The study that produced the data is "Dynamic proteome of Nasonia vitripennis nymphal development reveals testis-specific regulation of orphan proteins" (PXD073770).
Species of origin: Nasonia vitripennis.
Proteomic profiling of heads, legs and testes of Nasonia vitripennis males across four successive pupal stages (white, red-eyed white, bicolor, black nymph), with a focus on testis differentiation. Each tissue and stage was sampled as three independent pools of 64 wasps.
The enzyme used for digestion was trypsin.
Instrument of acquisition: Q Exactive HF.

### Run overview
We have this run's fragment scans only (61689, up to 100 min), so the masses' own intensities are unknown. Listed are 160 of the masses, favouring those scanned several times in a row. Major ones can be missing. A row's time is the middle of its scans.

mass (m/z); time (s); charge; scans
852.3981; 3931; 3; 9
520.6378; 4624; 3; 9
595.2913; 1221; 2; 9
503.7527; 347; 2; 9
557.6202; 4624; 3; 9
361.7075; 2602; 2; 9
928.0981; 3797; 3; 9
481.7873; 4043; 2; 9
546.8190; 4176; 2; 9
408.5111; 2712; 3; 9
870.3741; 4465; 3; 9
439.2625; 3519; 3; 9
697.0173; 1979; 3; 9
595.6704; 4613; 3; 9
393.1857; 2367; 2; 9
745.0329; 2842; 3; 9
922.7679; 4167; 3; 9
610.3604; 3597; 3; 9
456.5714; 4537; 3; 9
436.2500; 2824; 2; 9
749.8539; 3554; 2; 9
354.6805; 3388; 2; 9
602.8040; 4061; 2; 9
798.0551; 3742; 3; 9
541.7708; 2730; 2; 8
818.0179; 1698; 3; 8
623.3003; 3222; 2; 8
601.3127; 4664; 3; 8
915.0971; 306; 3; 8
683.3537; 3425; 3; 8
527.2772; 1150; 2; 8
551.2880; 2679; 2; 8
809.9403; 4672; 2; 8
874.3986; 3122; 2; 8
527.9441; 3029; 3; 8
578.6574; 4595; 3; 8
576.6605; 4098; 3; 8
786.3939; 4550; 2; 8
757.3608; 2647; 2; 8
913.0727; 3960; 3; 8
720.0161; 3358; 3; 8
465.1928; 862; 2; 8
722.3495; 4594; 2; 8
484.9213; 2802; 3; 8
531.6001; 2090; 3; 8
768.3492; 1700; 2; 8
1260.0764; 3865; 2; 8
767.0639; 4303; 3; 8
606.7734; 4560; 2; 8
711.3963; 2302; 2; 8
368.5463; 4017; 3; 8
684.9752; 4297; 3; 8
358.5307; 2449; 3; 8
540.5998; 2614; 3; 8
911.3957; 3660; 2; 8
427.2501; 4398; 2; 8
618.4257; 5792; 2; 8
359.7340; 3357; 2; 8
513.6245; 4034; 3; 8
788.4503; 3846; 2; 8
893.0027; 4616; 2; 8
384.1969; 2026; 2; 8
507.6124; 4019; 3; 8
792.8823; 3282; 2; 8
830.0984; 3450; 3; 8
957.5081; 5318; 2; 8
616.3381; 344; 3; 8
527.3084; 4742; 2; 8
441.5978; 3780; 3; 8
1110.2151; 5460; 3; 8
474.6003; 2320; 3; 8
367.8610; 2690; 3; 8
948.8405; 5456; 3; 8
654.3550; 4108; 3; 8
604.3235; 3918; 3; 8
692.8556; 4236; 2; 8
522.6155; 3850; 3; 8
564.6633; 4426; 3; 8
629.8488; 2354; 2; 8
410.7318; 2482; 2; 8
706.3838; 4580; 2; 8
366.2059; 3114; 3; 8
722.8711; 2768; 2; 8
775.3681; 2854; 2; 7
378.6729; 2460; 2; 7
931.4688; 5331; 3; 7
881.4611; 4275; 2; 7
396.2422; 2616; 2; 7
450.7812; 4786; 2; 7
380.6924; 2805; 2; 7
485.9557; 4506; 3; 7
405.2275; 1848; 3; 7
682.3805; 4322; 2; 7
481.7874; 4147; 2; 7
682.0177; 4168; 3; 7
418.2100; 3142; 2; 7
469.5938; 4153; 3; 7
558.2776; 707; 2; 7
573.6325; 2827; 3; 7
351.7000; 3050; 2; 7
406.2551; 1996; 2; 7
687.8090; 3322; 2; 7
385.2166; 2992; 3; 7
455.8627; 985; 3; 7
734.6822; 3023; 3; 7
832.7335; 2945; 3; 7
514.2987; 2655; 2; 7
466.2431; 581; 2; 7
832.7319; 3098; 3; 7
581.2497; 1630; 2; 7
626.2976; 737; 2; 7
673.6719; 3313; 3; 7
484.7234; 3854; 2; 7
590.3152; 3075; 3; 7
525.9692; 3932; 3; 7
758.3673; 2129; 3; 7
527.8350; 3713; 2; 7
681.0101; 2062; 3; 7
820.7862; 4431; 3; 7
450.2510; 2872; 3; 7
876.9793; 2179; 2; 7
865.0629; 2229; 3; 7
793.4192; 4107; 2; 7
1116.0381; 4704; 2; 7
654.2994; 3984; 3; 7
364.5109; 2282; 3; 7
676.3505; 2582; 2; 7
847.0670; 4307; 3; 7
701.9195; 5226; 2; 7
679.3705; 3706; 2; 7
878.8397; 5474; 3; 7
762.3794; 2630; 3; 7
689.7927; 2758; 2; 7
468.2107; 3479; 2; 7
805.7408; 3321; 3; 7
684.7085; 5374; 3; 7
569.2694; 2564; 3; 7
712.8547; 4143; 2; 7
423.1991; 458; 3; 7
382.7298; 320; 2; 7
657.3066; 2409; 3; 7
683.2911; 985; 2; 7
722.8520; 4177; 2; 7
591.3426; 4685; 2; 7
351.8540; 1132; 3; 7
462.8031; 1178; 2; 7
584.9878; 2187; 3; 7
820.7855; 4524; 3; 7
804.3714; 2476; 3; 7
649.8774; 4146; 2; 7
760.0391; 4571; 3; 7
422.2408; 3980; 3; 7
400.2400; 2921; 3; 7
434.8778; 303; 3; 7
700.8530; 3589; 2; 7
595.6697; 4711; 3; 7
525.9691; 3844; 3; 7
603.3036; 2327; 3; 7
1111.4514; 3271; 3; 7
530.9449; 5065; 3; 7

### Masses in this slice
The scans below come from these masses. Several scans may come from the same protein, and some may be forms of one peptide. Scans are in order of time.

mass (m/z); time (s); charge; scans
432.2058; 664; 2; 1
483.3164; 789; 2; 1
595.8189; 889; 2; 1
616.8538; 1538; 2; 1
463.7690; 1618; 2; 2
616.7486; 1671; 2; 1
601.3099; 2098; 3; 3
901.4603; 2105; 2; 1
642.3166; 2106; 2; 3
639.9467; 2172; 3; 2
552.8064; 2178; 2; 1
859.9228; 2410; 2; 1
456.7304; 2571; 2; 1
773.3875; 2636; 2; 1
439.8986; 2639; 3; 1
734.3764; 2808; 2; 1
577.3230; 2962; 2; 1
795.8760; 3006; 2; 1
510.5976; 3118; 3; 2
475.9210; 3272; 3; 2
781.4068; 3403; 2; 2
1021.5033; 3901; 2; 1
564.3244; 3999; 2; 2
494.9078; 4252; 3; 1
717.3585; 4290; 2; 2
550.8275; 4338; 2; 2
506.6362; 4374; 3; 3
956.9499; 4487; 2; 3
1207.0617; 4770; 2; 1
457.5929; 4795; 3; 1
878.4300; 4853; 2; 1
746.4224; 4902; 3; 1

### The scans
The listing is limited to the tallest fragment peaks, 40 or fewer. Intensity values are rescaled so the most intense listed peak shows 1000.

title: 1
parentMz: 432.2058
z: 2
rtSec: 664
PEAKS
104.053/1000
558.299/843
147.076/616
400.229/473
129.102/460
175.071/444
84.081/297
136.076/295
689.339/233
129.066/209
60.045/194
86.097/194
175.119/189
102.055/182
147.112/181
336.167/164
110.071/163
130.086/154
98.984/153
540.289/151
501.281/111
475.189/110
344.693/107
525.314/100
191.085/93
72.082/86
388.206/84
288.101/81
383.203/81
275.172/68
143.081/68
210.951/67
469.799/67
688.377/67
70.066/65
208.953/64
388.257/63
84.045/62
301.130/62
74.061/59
Best hit: SSMGTPQR
Confidence in the match: confident
Protein: Large ribosomal subunit protein uL1 (100115429, A0A7M7GFF0)
Interpreted peaks: 175.12 (y1), 400.23 (y3), 501.28 (y4), 558.30 (y5), 689.34 (y6), 175.07 (b2), 383.20 (y3-NH3), 540.29 (y5-H2O), 336.17 (y6-H2O²⁺), 288.10 (b3-H2O), 60.05 (a1), 147.08 (a2), 70.07 (immonium P), 74.06 (immonium T), 84.05 (immonium Q-NH3), 104.05 (immonium M)
Another precursor seems to contribute: SSYHIQK, 2+, precursor 431.72. Ions: 147.11 (y1), 275.17 (y2), 388.26 (y3), 475.19 (b4), 525.31 (y4), 688.38 (y5)

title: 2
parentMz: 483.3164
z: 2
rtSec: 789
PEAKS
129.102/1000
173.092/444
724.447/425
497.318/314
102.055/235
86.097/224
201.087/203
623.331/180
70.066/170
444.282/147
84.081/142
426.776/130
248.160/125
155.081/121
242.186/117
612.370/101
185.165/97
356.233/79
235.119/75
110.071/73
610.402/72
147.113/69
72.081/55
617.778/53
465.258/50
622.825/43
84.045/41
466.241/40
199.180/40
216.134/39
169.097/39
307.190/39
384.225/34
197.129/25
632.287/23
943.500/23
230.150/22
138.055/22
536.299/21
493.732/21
Best hit: LKNIPRPK
Confidence in the match: confident
Protein: Large ribosomal subunit protein uL1 (100115429, A0A7M7GFF0)
Interpreted peaks: 147.11 (y1), 497.32 (y4), 610.40 (y5), 724.45 (y6), 426.78 (y7²⁺), 242.19 (b2), 356.23 (b3), 129.10 (y1-H2O), 70.07 (immonium P), 84.08 (immonium K-NH3), 86.10 (immonium L/I)

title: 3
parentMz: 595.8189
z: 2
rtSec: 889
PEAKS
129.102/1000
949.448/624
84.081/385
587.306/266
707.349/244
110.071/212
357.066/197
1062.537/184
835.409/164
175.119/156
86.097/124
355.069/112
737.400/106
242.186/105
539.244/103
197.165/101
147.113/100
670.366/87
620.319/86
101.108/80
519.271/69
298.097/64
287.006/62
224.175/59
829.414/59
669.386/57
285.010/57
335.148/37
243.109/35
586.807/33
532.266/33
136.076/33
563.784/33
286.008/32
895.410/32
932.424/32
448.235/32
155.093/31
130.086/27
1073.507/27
Best hit: KINQSTAIC(+57.02)R
Confidence in the match: confident
Protein: glutathione transferase (A0A7M6UDH8)
Interpreted peaks: 175.12 (y1), 335.15 (y2), 448.24 (y3), 519.27 (y4), 620.32 (y5), 707.35 (y6), 835.41 (y7), 949.45 (y8), 1062.54 (y9), 242.19 (b2), 932.42 (y8-NH3), 224.18 (b2-H2O), 101.11 (a1), 586.81 (p-H2O²⁺), 587.31 (p-NH3²⁺), 243.11 (int. NQ), 84.08 (immonium K-NH3), 86.10 (immonium L/I)

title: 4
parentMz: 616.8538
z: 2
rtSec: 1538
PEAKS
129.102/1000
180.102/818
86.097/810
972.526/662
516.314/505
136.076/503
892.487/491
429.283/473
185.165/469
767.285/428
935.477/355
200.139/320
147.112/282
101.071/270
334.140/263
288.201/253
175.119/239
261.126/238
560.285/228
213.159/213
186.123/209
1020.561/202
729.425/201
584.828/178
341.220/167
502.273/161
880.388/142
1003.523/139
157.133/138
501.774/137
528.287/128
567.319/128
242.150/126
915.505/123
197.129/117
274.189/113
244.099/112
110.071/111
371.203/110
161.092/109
Best hit: VLQYNVPSGKK
Confidence in the match: confident
Protein: Farnesyl pyrophosphate synthase (A0A7M7QIS0)
Interpreted peaks: 147.11 (y1), 516.31 (y5), 729.43 (y7), 892.49 (y8), 567.32 (y10²⁺), 213.16 (b2), 341.22 (b3), 129.10 (y1-H2O), 1003.52 (y9-NH3), 501.77 (y9-H2O²⁺), 185.17 (a2), 86.10 (immonium L/I), 101.07 (immonium Q), 136.08 (immonium Y), 502.27 (y9-H2O²⁺+i)

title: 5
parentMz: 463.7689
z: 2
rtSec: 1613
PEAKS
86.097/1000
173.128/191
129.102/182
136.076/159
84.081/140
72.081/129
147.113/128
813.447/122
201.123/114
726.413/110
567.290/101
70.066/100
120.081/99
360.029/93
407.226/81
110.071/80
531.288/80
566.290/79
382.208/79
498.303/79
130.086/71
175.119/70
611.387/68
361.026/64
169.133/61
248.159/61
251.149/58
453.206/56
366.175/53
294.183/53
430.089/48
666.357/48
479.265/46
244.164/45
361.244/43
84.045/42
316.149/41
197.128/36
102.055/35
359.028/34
Best hit: LSDLHLTK
Confidence in the match: confident
Protein: Large ribosomal subunit protein eL14 (A0A7M7QFP8)
Interpreted peaks: 147.11 (y1), 248.16 (y2), 361.24 (y3), 498.30 (y4), 611.39 (y5), 726.41 (y6), 813.45 (y7), 407.23 (y7²⁺), 201.12 (b2), 316.15 (b3), 566.29 (b5), 129.10 (y1-H2O), 130.09 (y1-NH3), 173.13 (a2), 251.15 (int. LH), 366.18 (int. DLH), 453.21 (int. SDLH), 84.08 (immonium K-NH3), 86.10 (immonium L/I), 110.07 (immonium H)

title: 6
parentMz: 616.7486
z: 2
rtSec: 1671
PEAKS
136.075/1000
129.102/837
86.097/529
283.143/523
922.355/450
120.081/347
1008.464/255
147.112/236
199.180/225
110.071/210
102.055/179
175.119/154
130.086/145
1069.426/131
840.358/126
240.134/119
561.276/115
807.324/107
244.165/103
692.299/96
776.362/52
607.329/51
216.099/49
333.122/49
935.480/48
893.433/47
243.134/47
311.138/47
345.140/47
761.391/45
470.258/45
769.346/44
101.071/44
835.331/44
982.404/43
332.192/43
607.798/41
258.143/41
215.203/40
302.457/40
Best hit: YFDDC(+57.02)AENAK
Confidence in the match: confident
Protein: Ceramide transfer protein (A0A7M7TC43)
Interpreted peaks: 147.11 (y1), 332.19 (y3), 692.30 (y6), 807.32 (y7), 922.36 (y8), 1069.43 (y9), 311.14 (b2), 129.10 (y1-H2O), 130.09 (y1-NH3), 283.14 (a2), 102.06 (immonium E), 120.08 (immonium F), 136.08 (immonium Y)

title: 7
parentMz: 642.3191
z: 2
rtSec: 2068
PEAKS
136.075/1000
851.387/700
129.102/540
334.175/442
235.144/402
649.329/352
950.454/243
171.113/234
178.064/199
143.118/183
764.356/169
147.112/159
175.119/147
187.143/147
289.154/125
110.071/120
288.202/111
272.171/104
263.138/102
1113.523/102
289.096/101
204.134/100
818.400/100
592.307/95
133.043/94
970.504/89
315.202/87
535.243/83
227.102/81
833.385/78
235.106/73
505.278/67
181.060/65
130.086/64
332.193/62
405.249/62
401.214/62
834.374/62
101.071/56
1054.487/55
Best hit: VAYVSN(+0.98)GPYQGK
Confidence in the match: confident
Protein: Large ribosomal subunit protein eL14 (A0A7M7QFP8)
Interpreted peaks: 147.11 (y1), 204.13 (y2), 332.19 (y3), 592.31 (y5), 649.33 (y6), 764.36 (y7), 851.39 (y8), 950.45 (y9), 1113.52 (y10), 171.11 (b2), 334.18 (b3), 129.10 (y1-H2O), 130.09 (y1-NH3), 143.12 (a2), 235.11 (int. AY), 235.14 (int. YV-CO), 263.14 (int. YV), 101.07 (immonium Q), 136.08 (immonium Y)

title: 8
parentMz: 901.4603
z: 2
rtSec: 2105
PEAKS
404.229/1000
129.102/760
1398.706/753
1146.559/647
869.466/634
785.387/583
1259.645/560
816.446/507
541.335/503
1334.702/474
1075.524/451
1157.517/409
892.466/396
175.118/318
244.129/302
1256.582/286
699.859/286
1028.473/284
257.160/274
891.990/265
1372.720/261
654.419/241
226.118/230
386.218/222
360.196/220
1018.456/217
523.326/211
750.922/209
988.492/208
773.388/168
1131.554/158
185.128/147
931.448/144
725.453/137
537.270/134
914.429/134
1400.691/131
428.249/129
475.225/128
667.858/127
Best hit: AGKFPGLLSHQESM(+15.99)VGK
Confidence in the match: probable
Protein: Large ribosomal subunit protein uL1 (100115429, A0A7M7GFF0)
Interpreted peaks: 537.27 (y5), 931.45 (y8), 1018.46 (y9), 1131.55 (y10), 1398.71 (y13), 699.86 (y13²⁺), 773.39 (y14²⁺), 257.16 (b3), 404.23 (b4), 129.10 (y1-H2O), 386.22 (b4-H2O), 1334.70 (b13-H2O), 667.86 (b13-H2O²⁺), 869.47 (p-CH4SO²⁺), 892.47 (p-H2O²⁺)
Another precursor seems to contribute: LSAGAM(+15.99)VENEPNVDGQR, 2+, precursor 901.92. Ions: 175.12 (y1), 360.20 (y3), 475.23 (y4), 785.39 (y7), 914.43 (y8), 1028.47 (y9), 1157.52 (y10), 1256.58 (y11)

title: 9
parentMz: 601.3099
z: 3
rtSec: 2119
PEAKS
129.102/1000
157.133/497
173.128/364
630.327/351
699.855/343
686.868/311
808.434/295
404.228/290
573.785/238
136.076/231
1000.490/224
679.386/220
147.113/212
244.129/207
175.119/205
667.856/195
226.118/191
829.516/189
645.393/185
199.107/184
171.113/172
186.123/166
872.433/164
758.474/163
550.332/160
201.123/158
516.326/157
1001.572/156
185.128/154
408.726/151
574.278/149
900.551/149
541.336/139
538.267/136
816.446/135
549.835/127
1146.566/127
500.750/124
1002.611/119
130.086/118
Best hit: AGKFPGLLSHQESM(+15.99)VGK
Confidence in the match: possible
Protein: Large ribosomal subunit protein uL1 (100115429, A0A7M7GFF0), if the peptide is right
Interpreted peaks: 147.11 (y1), 699.86 (y13²⁺), 404.23 (b4), 129.10 (y1-H2O), 130.09 (y1-NH3), 186.12 (y2-H2O), 667.86 (b13-H2O²⁺)
Another precursor seems to contribute: AIDKLLASGDHYVNKR, 3+, precursor 600.66. Ions: 175.12 (y1), 185.13 (b2), 516.33 (y4), 541.34 (b5), 679.39 (y5), 816.45 (y6), 1146.57 (y10)

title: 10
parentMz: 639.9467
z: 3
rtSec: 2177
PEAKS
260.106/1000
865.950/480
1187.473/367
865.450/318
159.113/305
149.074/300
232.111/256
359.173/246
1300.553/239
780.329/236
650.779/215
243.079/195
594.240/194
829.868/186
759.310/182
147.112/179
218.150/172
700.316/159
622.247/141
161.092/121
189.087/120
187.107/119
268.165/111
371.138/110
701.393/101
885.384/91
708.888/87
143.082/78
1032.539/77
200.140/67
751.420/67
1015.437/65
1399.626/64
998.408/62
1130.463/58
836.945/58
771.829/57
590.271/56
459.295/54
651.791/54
Best hit: MQVC(+57.02)VLGDQQHC(+57.02)DEAK
Confidence in the match: confident
Protein: Large ribosomal subunit protein uL1 (100115429, A0A7M7GFF0)
Interpreted peaks: 147.11 (y1), 218.15 (y2), 622.25 (y5), 759.31 (y6), 1015.44 (y8), 1130.46 (y9), 1187.47 (y10), 594.24 (y10²⁺), 1300.55 (y11), 650.78 (y11²⁺), 1399.63 (y12), 700.32 (y12²⁺), 780.33 (y13²⁺), 829.87 (y14²⁺), 260.11 (b2), 359.17 (b3), 200.14 (y2-H2O), 998.41 (y8-NH3), 771.83 (y13-NH3²⁺), 243.08 (b2-NH3), 885.38 (b8-H2O), 232.11 (a2)

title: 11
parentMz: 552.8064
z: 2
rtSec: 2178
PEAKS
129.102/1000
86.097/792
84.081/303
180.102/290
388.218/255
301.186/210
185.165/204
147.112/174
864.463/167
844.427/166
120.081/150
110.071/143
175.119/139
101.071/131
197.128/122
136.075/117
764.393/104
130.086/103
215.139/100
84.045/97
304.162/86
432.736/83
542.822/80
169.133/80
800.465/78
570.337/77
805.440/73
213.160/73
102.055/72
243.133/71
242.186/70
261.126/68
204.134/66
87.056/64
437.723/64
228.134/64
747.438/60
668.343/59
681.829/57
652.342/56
Relative to scan 4, the neutral mass is about 128.09 Da lighter. The peaks in common include scan 4's b2 and y1. Shifted by that mass: scan 4's y5 to 388.22 (y4 here), y8 to 764.39 (y7 here).
Best hit: VLQYNVPSGK
Confidence in the match: confident
Protein: Farnesyl pyrophosphate synthase (A0A7M7QIS0)
Interpreted peaks: 147.11 (y1), 204.13 (y2), 388.22 (y4), 764.39 (y7), 213.16 (b2), 129.10 (y1-H2O), 130.09 (y1-NH3), 437.72 (y8-H2O²⁺), 185.17 (a2), 84.05 (immonium Q-NH3), 84.08 (immonium K-NH3), 86.10 (immonium L/I), 87.06 (immonium N), 101.07 (immonium Q), 136.08 (immonium Y)

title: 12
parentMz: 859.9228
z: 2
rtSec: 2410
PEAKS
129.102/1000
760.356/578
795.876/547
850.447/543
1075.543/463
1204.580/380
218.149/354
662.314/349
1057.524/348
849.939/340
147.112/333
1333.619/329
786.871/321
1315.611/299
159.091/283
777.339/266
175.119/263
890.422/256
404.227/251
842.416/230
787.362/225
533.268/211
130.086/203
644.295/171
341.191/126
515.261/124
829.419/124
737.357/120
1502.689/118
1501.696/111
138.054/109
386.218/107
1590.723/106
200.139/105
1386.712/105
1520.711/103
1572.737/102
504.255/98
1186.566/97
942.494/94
Best hit: KAWEEGKIDEEWAK
Confidence in the match: confident
Protein: Large ribosomal subunit protein eL14 (A0A7M7QFP8)
Interpreted peaks: 147.11 (y1), 218.15 (y2), 404.23 (y3), 533.27 (y4), 662.31 (y5), 777.34 (y6), 890.42 (y7), 1075.54 (y9), 1204.58 (y10), 1333.62 (y11), 760.36 (y12²⁺), 1590.72 (y13), 795.88 (y13²⁺), 200.14 (b2), 386.22 (b3), 515.26 (b4), 644.30 (b5), 829.42 (b7), 942.49 (b8), 1057.52 (b9), 1186.57 (b10), 1315.61 (b11), 1501.70 (b12), 1572.74 (b13), 786.87 (b13²⁺), 129.10 (y1-H2O), 130.09 (y1-NH3), 1502.69 (y12-NH3), 787.36 (y13-NH3²⁺), 159.09 (immonium W)

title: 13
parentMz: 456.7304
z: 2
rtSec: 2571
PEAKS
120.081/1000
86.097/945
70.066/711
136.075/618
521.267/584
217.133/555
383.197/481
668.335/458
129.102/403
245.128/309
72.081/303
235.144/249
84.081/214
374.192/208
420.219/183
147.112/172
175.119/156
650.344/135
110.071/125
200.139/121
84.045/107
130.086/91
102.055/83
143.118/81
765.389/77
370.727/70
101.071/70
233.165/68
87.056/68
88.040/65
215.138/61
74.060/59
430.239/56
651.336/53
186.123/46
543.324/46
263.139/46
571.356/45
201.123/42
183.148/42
Best hit: FPFTGSTR
Confidence in the match: confident
Protein: Large ribosomal subunit protein eL14 (A0A7M7QFP8)
Interpreted peaks: 175.12 (y1), 420.22 (y4), 521.27 (y5), 668.34 (y6), 765.39 (y7), 383.20 (y7²⁺), 245.13 (b2), 217.13 (a2), 70.07 (immonium P), 74.06 (immonium T), 120.08 (immonium F)

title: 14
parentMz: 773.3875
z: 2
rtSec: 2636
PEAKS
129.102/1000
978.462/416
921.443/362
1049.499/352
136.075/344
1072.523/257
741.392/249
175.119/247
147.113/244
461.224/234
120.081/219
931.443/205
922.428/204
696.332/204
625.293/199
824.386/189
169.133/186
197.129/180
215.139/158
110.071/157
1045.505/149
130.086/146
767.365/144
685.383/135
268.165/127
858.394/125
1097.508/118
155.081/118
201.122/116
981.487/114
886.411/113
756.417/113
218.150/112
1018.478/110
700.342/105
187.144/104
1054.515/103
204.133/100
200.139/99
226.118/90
Best hit: FPGLLSHQESM(+15.99)VGK
Confidence in the match: probable
Protein: Large ribosomal subunit protein uL1 (100115429, A0A7M7GFF0)
Interpreted peaks: 147.11 (y1), 204.13 (y2), 931.44 (y8), 1018.48 (y9), 700.34 (b13²⁺), 129.10 (y1-H2O), 130.09 (y1-NH3), 741.39 (p-CH4SO²⁺), 110.07 (immonium H), 120.08 (immonium F)

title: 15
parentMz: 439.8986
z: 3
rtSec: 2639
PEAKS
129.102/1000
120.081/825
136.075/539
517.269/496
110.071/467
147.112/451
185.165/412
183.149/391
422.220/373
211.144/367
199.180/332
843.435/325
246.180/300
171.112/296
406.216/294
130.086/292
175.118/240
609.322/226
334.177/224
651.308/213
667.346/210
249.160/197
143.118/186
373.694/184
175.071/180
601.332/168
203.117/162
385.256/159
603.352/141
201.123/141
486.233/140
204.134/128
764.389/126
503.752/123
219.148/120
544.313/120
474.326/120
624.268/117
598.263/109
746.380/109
Best hit: TPLYPHSFEVK
Confidence in the match: confident
Protein: Protein CLP1 homolog (100115293, A0A7M7M6B8)
Interpreted peaks: 147.11 (y1), 246.18 (y2), 609.32 (y5), 746.38 (y6), 373.69 (y6²⁺), 843.44 (y7), 422.22 (y7²⁺), 503.75 (y8²⁺), 406.22 (y10³⁺), 129.10 (y1-H2O), 130.09 (y1-NH3), 171.11 (a2), 183.15 (int. PL-CO), 211.14 (int. PL), 598.26 (int. PHSFE), 110.07 (immonium H), 120.08 (immonium F), 136.08 (immonium Y)

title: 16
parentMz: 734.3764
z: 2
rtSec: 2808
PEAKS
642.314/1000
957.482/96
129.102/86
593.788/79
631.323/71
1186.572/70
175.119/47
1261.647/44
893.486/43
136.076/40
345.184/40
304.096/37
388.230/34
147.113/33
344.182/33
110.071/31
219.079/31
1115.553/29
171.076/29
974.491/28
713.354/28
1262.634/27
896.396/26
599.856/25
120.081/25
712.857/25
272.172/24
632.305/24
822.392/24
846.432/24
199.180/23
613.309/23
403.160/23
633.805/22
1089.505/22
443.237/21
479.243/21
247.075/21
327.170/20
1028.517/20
Best hit: LAPPDQLTEDNVR
Confidence in the match: confident
Protein: Farnesyl pyrophosphate synthase (A0A7M7QIS0)
Interpreted peaks: 175.12 (y1), 388.23 (y3), 632.31 (y5), 846.43 (y7), 974.49 (y8), 1186.57 (y10), 593.79 (y10²⁺), 642.31 (y11²⁺), 633.81 (y11-NH3²⁺), 344.18 (int. LTE)
Another precursor seems to contribute: DMGAC(+57.02)EIYPQTIQHNPNGR, 3+, precursor 734.33. Ions: 247.08 (b2), 304.10 (b3), 443.24 (y4), 822.39 (y7), 1261.65 (y11)

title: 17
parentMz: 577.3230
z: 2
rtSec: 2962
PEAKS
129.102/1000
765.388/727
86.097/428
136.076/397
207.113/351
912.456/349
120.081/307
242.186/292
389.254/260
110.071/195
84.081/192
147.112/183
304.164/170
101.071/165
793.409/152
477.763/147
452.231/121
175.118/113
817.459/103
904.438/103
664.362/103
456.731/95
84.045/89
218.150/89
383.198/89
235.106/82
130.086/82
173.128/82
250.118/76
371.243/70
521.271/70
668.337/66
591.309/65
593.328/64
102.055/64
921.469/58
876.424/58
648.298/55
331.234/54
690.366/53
Compared with scan 13, the neutral mass is about 241.19 Da heavier. Shared peaks include scan 13's y1, y5, y6, y7 and y7²⁺.
Best hit: LKFPFTGSTR
Confidence in the match: confident
Protein: Large ribosomal subunit protein eL14 (A0A7M7QFP8)
Interpreted peaks: 175.12 (y1), 521.27 (y5), 668.34 (y6), 765.39 (y7), 383.20 (y7²⁺), 912.46 (y8), 456.73 (y8²⁺), 242.19 (b2), 389.25 (b3), 371.24 (b3-H2O), 84.08 (immonium K-NH3), 86.10 (immonium L/I), 120.08 (immonium F)
Another precursor seems to contribute: AYQEAFDIAK, 2+, precursor 578.29. Ions: 147.11 (y1), 218.15 (y2), 235.11 (b2), 331.23 (y3), 593.33 (y5), 664.36 (y6), 793.41 (y7), 921.47 (y8)

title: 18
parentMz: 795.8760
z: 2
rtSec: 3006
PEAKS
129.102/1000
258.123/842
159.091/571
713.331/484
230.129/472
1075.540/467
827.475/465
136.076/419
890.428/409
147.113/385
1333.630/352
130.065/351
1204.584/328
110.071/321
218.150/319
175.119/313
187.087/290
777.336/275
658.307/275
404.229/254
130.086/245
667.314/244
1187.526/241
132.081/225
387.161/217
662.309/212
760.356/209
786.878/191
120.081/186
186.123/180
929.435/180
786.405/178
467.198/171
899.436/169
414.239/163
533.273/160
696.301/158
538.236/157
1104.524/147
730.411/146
Relative to scan 12, the neutral mass is about 128.09 Da lighter. Shared peaks include that scan's y4, y5, y6, y7, y9, y10, y11 and y12²⁺. Moved by the same mass: scan 12's b3 to 258.12 (b2 here), b4 to 387.16 (b3 here), b9 to 929.44 (b8 here), b11 to 1187.53 (b10 here).
Best hit: AWEEGKIDEEWAK
Confidence in the match: confident
Protein: Large ribosomal subunit protein eL14 (A0A7M7QFP8)
Interpreted peaks: 147.11 (y1), 218.15 (y2), 404.23 (y3), 533.27 (y4), 662.31 (y5), 777.34 (y6), 890.43 (y7), 1075.54 (y9), 1204.58 (y10), 1333.63 (y11), 667.31 (y11²⁺), 760.36 (y12²⁺), 258.12 (b2), 387.16 (b3), 929.44 (b8), 1187.53 (b10), 129.10 (y1-H2O), 130.09 (y1-NH3), 658.31 (y11-H2O²⁺), 230.13 (a2), 786.88 (p-H2O²⁺), 186.12 (int. GK), 159.09 (immonium W)

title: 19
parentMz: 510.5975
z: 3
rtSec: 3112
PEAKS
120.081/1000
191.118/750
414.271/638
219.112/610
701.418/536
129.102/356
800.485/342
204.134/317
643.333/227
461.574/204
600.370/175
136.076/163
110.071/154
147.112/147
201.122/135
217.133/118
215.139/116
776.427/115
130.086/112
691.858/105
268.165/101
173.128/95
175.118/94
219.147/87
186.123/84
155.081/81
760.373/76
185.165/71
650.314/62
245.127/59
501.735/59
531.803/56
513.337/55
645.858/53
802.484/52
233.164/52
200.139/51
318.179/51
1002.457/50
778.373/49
Best hit: FPGLLSHQESMVGK
Confidence in the match: confident
Protein: Large ribosomal subunit protein uL1 (100115429, A0A7M7GFF0)
Interpreted peaks: 147.11 (y1), 204.13 (y2), 650.31 (y6), 778.37 (y7), 1002.46 (y9), 501.74 (y9²⁺), 643.33 (y12²⁺), 691.86 (y13²⁺), 461.57 (y13³⁺), 245.13 (b2), 129.10 (y1-H2O), 130.09 (y1-NH3), 186.12 (y2-H2O), 217.13 (a2), 268.17 (int. PGL), 110.07 (immonium H), 120.08 (immonium F)

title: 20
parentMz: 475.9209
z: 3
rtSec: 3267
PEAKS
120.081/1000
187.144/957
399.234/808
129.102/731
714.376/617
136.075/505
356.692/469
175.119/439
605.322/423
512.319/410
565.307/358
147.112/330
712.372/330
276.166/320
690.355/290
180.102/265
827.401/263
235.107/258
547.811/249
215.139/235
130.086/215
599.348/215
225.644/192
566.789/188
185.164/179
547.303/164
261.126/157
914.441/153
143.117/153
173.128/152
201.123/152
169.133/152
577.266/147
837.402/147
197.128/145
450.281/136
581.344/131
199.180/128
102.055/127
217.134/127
Best hit: RLELSDFDRFK
Confidence in the match: confident
Protein: Large ribosomal subunit protein eL14 (A0A7M7QFP8)
Interpreted peaks: 147.11 (y1), 450.28 (y3), 225.64 (y3²⁺), 565.31 (y4), 712.37 (y5), 356.69 (y5²⁺), 827.40 (y6), 914.44 (y7), 399.23 (b3), 512.32 (b4), 599.35 (b5), 714.38 (b6), 566.79 (b9²⁺), 129.10 (y1-H2O), 130.09 (y1-NH3), 581.34 (b5-H2O), 173.13 (int. LS-CO), 201.12 (int. LS), 102.06 (immonium E), 120.08 (immonium F)

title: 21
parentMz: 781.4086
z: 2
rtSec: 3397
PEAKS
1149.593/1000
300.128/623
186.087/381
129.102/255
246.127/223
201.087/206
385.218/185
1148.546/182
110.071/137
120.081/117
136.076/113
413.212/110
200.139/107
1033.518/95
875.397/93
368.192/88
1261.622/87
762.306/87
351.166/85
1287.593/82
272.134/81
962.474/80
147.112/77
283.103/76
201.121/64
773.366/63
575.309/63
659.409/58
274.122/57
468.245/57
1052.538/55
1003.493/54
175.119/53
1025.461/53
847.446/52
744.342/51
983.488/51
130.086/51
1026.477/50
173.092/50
Best hit: ANNIPFMDAEALKK
Confidence in the match: confident
Protein: Large ribosomal subunit protein uL1 (100115429, A0A7M7GFF0)
Interpreted peaks: 147.11 (y1), 659.41 (y6), 1052.54 (y9), 1149.59 (y10), 575.31 (y10²⁺), 186.09 (b2), 300.13 (b3), 413.21 (b4), 1287.59 (b12), 129.10 (y1-H2O), 130.09 (y1-NH3), 283.10 (b3-NH3), 272.13 (a3), 385.22 (a4), 173.09 (int. AE-CO), 201.09 (int. AE), 120.08 (immonium F)

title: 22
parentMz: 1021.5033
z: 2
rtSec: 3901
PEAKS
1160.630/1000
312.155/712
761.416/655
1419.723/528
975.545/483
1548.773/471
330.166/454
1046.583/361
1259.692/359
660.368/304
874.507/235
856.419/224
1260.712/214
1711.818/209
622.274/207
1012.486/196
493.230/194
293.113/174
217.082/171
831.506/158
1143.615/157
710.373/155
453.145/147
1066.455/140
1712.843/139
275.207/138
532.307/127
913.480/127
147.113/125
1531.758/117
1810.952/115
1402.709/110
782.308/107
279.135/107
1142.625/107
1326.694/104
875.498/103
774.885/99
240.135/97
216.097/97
Best hit: DTLYEC(+57.02)VNATITGAQEKK at M+1
Confidence in the match: confident
Protein: Large ribosomal subunit protein uL1 (100115429, A0A7M7GFF0)
Interpreted peaks: 147.11 (y1), 275.21 (y2), 532.31 (y4), 660.37 (y6), 761.42 (y7), 874.51 (y8), 975.55 (y9), 1046.58 (y10), 1160.63 (y11), 1259.69 (y12), 1419.72 (y13), 710.37 (y13²⁺), 1548.77 (y14), 774.89 (y14²⁺), 1711.82 (y15), 856.42 (y15²⁺), 217.08 (b2), 330.17 (b3), 493.23 (b4), 622.27 (b5), 782.31 (b6), 1066.46 (b9), 1142.63 (y11-H2O), 1143.62 (y11-NH3), 1402.71 (y13-NH3), 1531.76 (y14-NH3), 312.16 (b3-H2O), 1012.49 (p-NH3²⁺), 293.11 (int. YE), 453.15 (int. YEC(+57.02))

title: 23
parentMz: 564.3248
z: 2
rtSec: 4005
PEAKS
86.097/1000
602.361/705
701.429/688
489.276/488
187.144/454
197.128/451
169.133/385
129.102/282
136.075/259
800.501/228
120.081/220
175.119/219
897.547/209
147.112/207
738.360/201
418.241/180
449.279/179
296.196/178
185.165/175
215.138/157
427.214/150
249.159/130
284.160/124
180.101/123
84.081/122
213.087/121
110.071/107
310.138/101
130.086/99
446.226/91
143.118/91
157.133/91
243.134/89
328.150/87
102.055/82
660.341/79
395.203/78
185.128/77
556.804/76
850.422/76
Best hit: unidentified

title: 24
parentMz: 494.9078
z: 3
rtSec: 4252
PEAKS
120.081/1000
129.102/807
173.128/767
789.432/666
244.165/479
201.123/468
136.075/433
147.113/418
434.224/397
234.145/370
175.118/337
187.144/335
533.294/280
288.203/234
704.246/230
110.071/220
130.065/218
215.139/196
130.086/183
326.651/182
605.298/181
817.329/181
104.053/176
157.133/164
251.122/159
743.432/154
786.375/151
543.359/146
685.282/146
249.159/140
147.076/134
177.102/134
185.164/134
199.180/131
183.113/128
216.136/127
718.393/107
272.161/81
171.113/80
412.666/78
Best hit: unidentified

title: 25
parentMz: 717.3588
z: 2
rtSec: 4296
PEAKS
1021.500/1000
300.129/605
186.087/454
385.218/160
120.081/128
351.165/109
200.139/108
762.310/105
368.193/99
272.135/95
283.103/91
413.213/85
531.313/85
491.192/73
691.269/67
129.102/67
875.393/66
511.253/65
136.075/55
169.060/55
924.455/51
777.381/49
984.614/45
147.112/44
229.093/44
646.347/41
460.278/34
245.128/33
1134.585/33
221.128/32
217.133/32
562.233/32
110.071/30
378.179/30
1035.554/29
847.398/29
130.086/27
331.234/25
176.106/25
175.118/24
Against scan 21, the neutral mass is about 128.10 Da lighter. Shared peaks include that scan's b2, b3, b4 and y1. Shifted by that mass, divided by the ion's charge: scan 21's y6 to 531.31 (y5 here), y9 to 924.46 (y8 here), y10 to 1021.50 (y9 here), y10²⁺ to 511.25 (y9²⁺ here).
Best hit: ANNIPFMDAEALK
Confidence in the match: confident
Protein: Large ribosomal subunit protein uL1 (100115429, A0A7M7GFF0)
Interpreted peaks: 147.11 (y1), 331.23 (y3), 460.28 (y4), 531.31 (y5), 777.38 (y7), 924.46 (y8), 1021.50 (y9), 511.25 (y9²⁺), 1134.59 (y10), 186.09 (b2), 300.13 (b3), 413.21 (b4), 129.10 (y1-H2O), 130.09 (y1-NH3), 169.06 (b2-NH3), 283.10 (b3-NH3), 272.14 (a3), 385.22 (a4), 217.13 (int. PF-CO), 229.09 (int. NN), 245.13 (int. PF), 491.19 (int. PFMD), 562.23 (int. PFMDA), 120.08 (immonium F)

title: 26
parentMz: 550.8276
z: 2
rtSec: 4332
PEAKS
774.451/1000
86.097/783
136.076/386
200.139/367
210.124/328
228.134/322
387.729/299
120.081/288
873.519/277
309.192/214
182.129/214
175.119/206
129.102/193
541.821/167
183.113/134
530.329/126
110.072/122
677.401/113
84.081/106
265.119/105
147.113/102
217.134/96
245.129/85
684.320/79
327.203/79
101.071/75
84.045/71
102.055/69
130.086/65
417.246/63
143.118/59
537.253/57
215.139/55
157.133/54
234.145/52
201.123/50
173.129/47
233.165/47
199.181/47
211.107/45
Best hit: QVVPFILER
Confidence in the match: confident
Protein: glutathione transferase (A0A7M6UDH8)
Interpreted peaks: 175.12 (y1), 417.25 (y3), 530.33 (y4), 677.40 (y5), 774.45 (y6), 387.73 (y6²⁺), 873.52 (y7), 228.13 (b2), 327.20 (b3), 210.12 (b2-H2O), 211.11 (b2-NH3), 309.19 (b3-H2O), 101.07 (a1), 200.14 (a2), 541.82 (p-H2O²⁺), 217.13 (int. PF-CO), 245.13 (int. PF), 84.05 (immonium E-H2O), 86.10 (immonium L/I), 102.06 (immonium E), 120.08 (immonium F)

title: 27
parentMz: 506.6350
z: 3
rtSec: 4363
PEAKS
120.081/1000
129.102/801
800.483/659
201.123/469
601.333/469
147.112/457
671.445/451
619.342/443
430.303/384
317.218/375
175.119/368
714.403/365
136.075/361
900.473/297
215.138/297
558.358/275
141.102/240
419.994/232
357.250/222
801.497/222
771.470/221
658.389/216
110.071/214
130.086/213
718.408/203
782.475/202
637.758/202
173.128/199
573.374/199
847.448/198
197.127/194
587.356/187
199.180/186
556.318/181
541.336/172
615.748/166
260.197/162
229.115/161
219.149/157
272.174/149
Best hit: KFLETVELQIGLK
Confidence in the match: confident
Protein: Large ribosomal subunit protein uL1 (100115429, A0A7M7GFF0)
Interpreted peaks: 147.11 (y1), 260.20 (y2), 317.22 (y3), 430.30 (y4), 558.36 (y5), 671.45 (y6), 800.48 (y7), 619.34 (b5), 718.41 (b6), 847.45 (b7), 129.10 (y1-H2O), 130.09 (y1-NH3), 541.34 (y5-NH3), 782.48 (y7-H2O), 556.32 (y10-H2O²⁺), 601.33 (b5-H2O), 173.13 (int. TV-CO), 201.12 (int. TV), 120.08 (immonium F)

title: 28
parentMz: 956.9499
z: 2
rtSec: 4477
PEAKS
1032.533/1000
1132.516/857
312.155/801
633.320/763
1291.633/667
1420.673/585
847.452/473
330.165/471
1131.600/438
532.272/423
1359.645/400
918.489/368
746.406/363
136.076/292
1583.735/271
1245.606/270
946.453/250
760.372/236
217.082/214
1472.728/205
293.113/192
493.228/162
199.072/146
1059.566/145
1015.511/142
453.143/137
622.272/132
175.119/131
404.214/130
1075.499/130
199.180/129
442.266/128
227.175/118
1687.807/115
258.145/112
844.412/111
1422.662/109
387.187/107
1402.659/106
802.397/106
Best hit: DTLYEC(+57.02)VNATITGAQEK
Confidence in the match: confident
Protein: Large ribosomal subunit protein uL1 (100115429, A0A7M7GFF0)
Interpreted peaks: 404.21 (y3), 532.27 (y5), 633.32 (y6), 746.41 (y7), 847.45 (y8), 918.49 (y9), 1032.53 (y10), 1131.60 (y11), 1291.63 (y12), 1420.67 (y13), 1583.74 (y14), 217.08 (b2), 330.17 (b3), 493.23 (b4), 622.27 (b5), 258.15 (y2-H2O), 387.19 (y3-NH3), 1015.51 (y10-NH3), 1402.66 (y13-H2O), 199.07 (b2-H2O), 312.16 (b3-H2O), 293.11 (int. YE), 453.14 (int. YEC(+57.02)), 136.08 (immonium Y)

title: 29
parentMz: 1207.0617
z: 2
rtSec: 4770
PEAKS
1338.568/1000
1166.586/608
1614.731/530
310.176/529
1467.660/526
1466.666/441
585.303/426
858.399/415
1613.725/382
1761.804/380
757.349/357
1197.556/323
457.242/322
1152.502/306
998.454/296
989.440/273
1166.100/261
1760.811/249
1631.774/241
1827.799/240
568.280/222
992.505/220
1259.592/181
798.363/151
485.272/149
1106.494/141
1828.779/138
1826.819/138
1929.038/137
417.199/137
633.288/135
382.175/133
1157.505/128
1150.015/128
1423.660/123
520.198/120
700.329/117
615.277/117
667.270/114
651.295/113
Best hit: none found
Some peaks fit a peptide that may have been co-isolated: LSTDSFFFKGEYMTGDQFYK, 2+, precursor 1206.05. Ions: 310.18 (y2), 417.20 (b4), 457.24 (y3), 585.30 (y4), 651.30 (b6), 700.33 (y5), 757.35 (y6), 798.36 (b7), 858.40 (y7), 989.44 (y8), 1152.50 (y9), 1259.59 (b11), 1338.57 (y11), 1466.67 (y12), 1613.73 (y13)

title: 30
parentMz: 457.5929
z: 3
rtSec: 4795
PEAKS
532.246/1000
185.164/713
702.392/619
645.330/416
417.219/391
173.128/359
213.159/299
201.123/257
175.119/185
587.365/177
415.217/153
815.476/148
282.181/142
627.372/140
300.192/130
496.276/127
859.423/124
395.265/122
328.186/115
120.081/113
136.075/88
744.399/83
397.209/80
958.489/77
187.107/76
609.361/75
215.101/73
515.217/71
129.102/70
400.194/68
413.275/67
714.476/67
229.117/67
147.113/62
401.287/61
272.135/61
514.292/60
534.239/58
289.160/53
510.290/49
Best hit: LVSIVDVIDQNR
Confidence in the match: confident
Protein: Large ribosomal subunit protein eL14 (A0A7M7QFP8)
Interpreted peaks: 175.12 (y1), 289.16 (y2), 417.22 (y3), 532.25 (y4), 645.33 (y5), 744.40 (y6), 859.42 (y7), 958.49 (y8), 213.16 (b2), 300.19 (b3), 413.28 (b4), 627.37 (b6), 272.14 (y2-NH3), 400.19 (y3-NH3), 515.22 (y4-NH3), 282.18 (b3-H2O), 395.27 (b4-H2O), 609.36 (b6-H2O), 185.16 (a2), 173.13 (int. SI-CO), 187.11 (int. VS), 201.12 (int. SI), 215.10 (int. VD), 229.12 (int. ID), 415.22 (int. SIVD)
Another precursor seems to contribute: VLDWILR, 2+, precursor 457.78. Ions: 328.19 (b3), 401.29 (y3), 587.37 (y4), 702.39 (y5), 815.48 (y6)

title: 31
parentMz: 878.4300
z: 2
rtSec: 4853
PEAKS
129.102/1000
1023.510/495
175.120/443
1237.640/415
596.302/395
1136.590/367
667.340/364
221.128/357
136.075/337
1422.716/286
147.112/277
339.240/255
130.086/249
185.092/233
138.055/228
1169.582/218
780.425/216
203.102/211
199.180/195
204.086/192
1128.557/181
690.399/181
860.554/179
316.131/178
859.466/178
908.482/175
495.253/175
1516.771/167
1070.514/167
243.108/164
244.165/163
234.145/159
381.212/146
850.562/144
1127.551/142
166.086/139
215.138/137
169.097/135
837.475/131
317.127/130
Best hit: TTMGQTLDQLATNFSK
Confidence in the match: confident
Protein: Farnesyl pyrophosphate synthase (A0A7M7QIS0)
Interpreted peaks: 147.11 (y1), 234.15 (y2), 381.21 (y3), 495.25 (y4), 596.30 (y5), 667.34 (y6), 780.43 (y7), 908.48 (y8), 1023.51 (y9), 1136.59 (y10), 1237.64 (y11), 1422.72 (y13), 203.10 (b2), 129.10 (y1-H2O), 130.09 (y1-NH3), 185.09 (b2-H2O), 316.13 (b3-H2O), 215.14 (int. TL), 317.13 (int. MGQ)

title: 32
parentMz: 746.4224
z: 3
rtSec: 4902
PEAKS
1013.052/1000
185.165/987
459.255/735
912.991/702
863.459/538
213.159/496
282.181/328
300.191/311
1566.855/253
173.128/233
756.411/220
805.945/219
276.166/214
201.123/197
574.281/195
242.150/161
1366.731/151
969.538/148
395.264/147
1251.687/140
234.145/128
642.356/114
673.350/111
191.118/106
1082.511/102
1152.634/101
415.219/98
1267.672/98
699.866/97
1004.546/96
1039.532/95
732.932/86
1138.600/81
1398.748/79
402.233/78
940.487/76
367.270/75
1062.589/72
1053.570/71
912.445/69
Best hit: LVSIVDVIDQNRVLVDGPASK
Confidence in the match: confident
Protein: Large ribosomal subunit protein eL14 (A0A7M7QFP8)
Interpreted peaks: 234.15 (y2), 402.23 (y4), 459.26 (y5), 574.28 (y6), 673.35 (y7), 642.36 (y12²⁺), 699.87 (y13²⁺), 756.41 (y14²⁺), 805.95 (y15²⁺), 863.46 (y16²⁺), 912.99 (y17²⁺), 969.54 (y18²⁺), 1013.05 (y19²⁺), 1062.59 (y20²⁺), 213.16 (b2), 300.19 (b3), 1004.55 (y19-NH3²⁺), 1053.57 (y20-H2O²⁺), 282.18 (b3-H2O), 395.26 (b4-H2O), 185.17 (a2), 173.13 (int. SI-CO), 201.12 (int. SI), 415.22 (int. SIVD)

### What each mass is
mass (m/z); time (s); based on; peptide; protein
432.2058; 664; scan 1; SSMGTPQR; Large ribosomal subunit protein uL1 (A0A7M7GFF0)
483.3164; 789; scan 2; LKNIPRPK; Large ribosomal subunit protein uL1 (A0A7M7GFF0)
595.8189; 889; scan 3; KINQSTAIC(+57.02)R; glutathione transferase (A0A7M6UDH8)
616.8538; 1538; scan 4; VLQYNVPSGKK; Farnesyl pyrophosphate synthase (A0A7M7QIS0)
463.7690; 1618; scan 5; LSDLHLTK; Large ribosomal subunit protein eL14 (A0A7M7QFP8)
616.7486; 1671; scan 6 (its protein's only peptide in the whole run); YFDDC(+57.02)AENAK; Ceramide transfer protein (A0A7M7TC43) (rests on one peptide)
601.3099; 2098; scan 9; AGKFPGLLSHQESM(+15.99)VGK (uncertain); Large ribosomal subunit protein uL1 (A0A7M7GFF0), if the peptide is right
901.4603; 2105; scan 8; AGKFPGLLSHQESM(+15.99)VGK; Large ribosomal subunit protein uL1 (A0A7M7GFF0)
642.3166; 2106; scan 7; VAYVSN(+0.98)GPYQGK; Large ribosomal subunit protein eL14 (A0A7M7QFP8)
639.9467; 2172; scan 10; MQVC(+57.02)VLGDQQHC(+57.02)DEAK; Large ribosomal subunit protein uL1 (A0A7M7GFF0)
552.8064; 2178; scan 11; VLQYNVPSGK; Farnesyl pyrophosphate synthase (A0A7M7QIS0)
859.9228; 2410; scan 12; KAWEEGKIDEEWAK; Large ribosomal subunit protein eL14 (A0A7M7QFP8)
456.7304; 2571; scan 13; FPFTGSTR; Large ribosomal subunit protein eL14 (A0A7M7QFP8)
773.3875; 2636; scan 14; FPGLLSHQESM(+15.99)VGK; Large ribosomal subunit protein uL1 (A0A7M7GFF0)
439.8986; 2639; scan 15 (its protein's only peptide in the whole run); TPLYPHSFEVK; Protein CLP1 homolog (A0A7M7M6B8) (rests on one peptide)
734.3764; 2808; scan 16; LAPPDQLTEDNVR; Farnesyl pyrophosphate synthase (A0A7M7QIS0)
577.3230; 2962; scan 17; LKFPFTGSTR; Large ribosomal subunit protein eL14 (A0A7M7QFP8)
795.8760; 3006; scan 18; AWEEGKIDEEWAK; Large ribosomal subunit protein eL14 (A0A7M7QFP8)
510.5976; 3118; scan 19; FPGLLSHQESMVGK; Large ribosomal subunit protein uL1 (A0A7M7GFF0)
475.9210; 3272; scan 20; RLELSDFDRFK; Large ribosomal subunit protein eL14 (A0A7M7QFP8)
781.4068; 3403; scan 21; ANNIPFMDAEALKK; Large ribosomal subunit protein uL1 (A0A7M7GFF0)
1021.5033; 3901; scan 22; DTLYEC(+57.02)VNATITGAQEKK at M+1; Large ribosomal subunit protein uL1 (A0A7M7GFF0)
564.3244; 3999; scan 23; unknown; -
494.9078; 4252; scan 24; unknown; -
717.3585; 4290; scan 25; ANNIPFMDAEALK; Large ribosomal subunit protein uL1 (A0A7M7GFF0)
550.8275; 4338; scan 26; QVVPFILER; glutathione transferase (A0A7M6UDH8)
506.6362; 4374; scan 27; KFLETVELQIGLK; Large ribosomal subunit protein uL1 (A0A7M7GFF0)
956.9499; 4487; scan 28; DTLYEC(+57.02)VNATITGAQEK; Large ribosomal subunit protein uL1 (A0A7M7GFF0)
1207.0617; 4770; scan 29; unknown; -
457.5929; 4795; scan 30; LVSIVDVIDQNR; Large ribosomal subunit protein eL14 (A0A7M7QFP8)
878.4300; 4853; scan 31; TTMGQTLDQLATNFSK; Farnesyl pyrophosphate synthase (A0A7M7QIS0)
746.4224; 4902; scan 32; LVSIVDVIDQNRVLVDGPASK; Large ribosomal subunit protein eL14 (A0A7M7QFP8)

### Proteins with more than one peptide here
- Scans 1, 2, 8, 10, 14, 19, 21, 22, 25, 27 and 28: 10 peptides of Large ribosomal subunit protein uL1 (100115429, A0A7M7GFF0). These scans cover residues 8-25, 27-39, 55-92, 131-147 and 208-215 of its 217 residues. Scan 9 may belong here too.
- Scans 3 and 26: 2 peptides of glutathione transferase (A0A7M6UDH8). These scans cover residues 60-69 and 123-131 of its 203 residues.
- Scans 4, 11, 16 and 31: 4 peptides of Farnesyl pyrophosphate synthase (A0A7M7QIS0). These scans cover residues 98-108, 121-133 and 217-232 of its 404 residues.
- Scans 5, 7, 12, 13, 17, 18, 20, 30 and 32: 9 peptides of Large ribosomal subunit protein eL14 (A0A7M7QFP8). These scans cover residues 12-44, 52-59, 62-71, 75-88 and 101-111 of its 156 residues.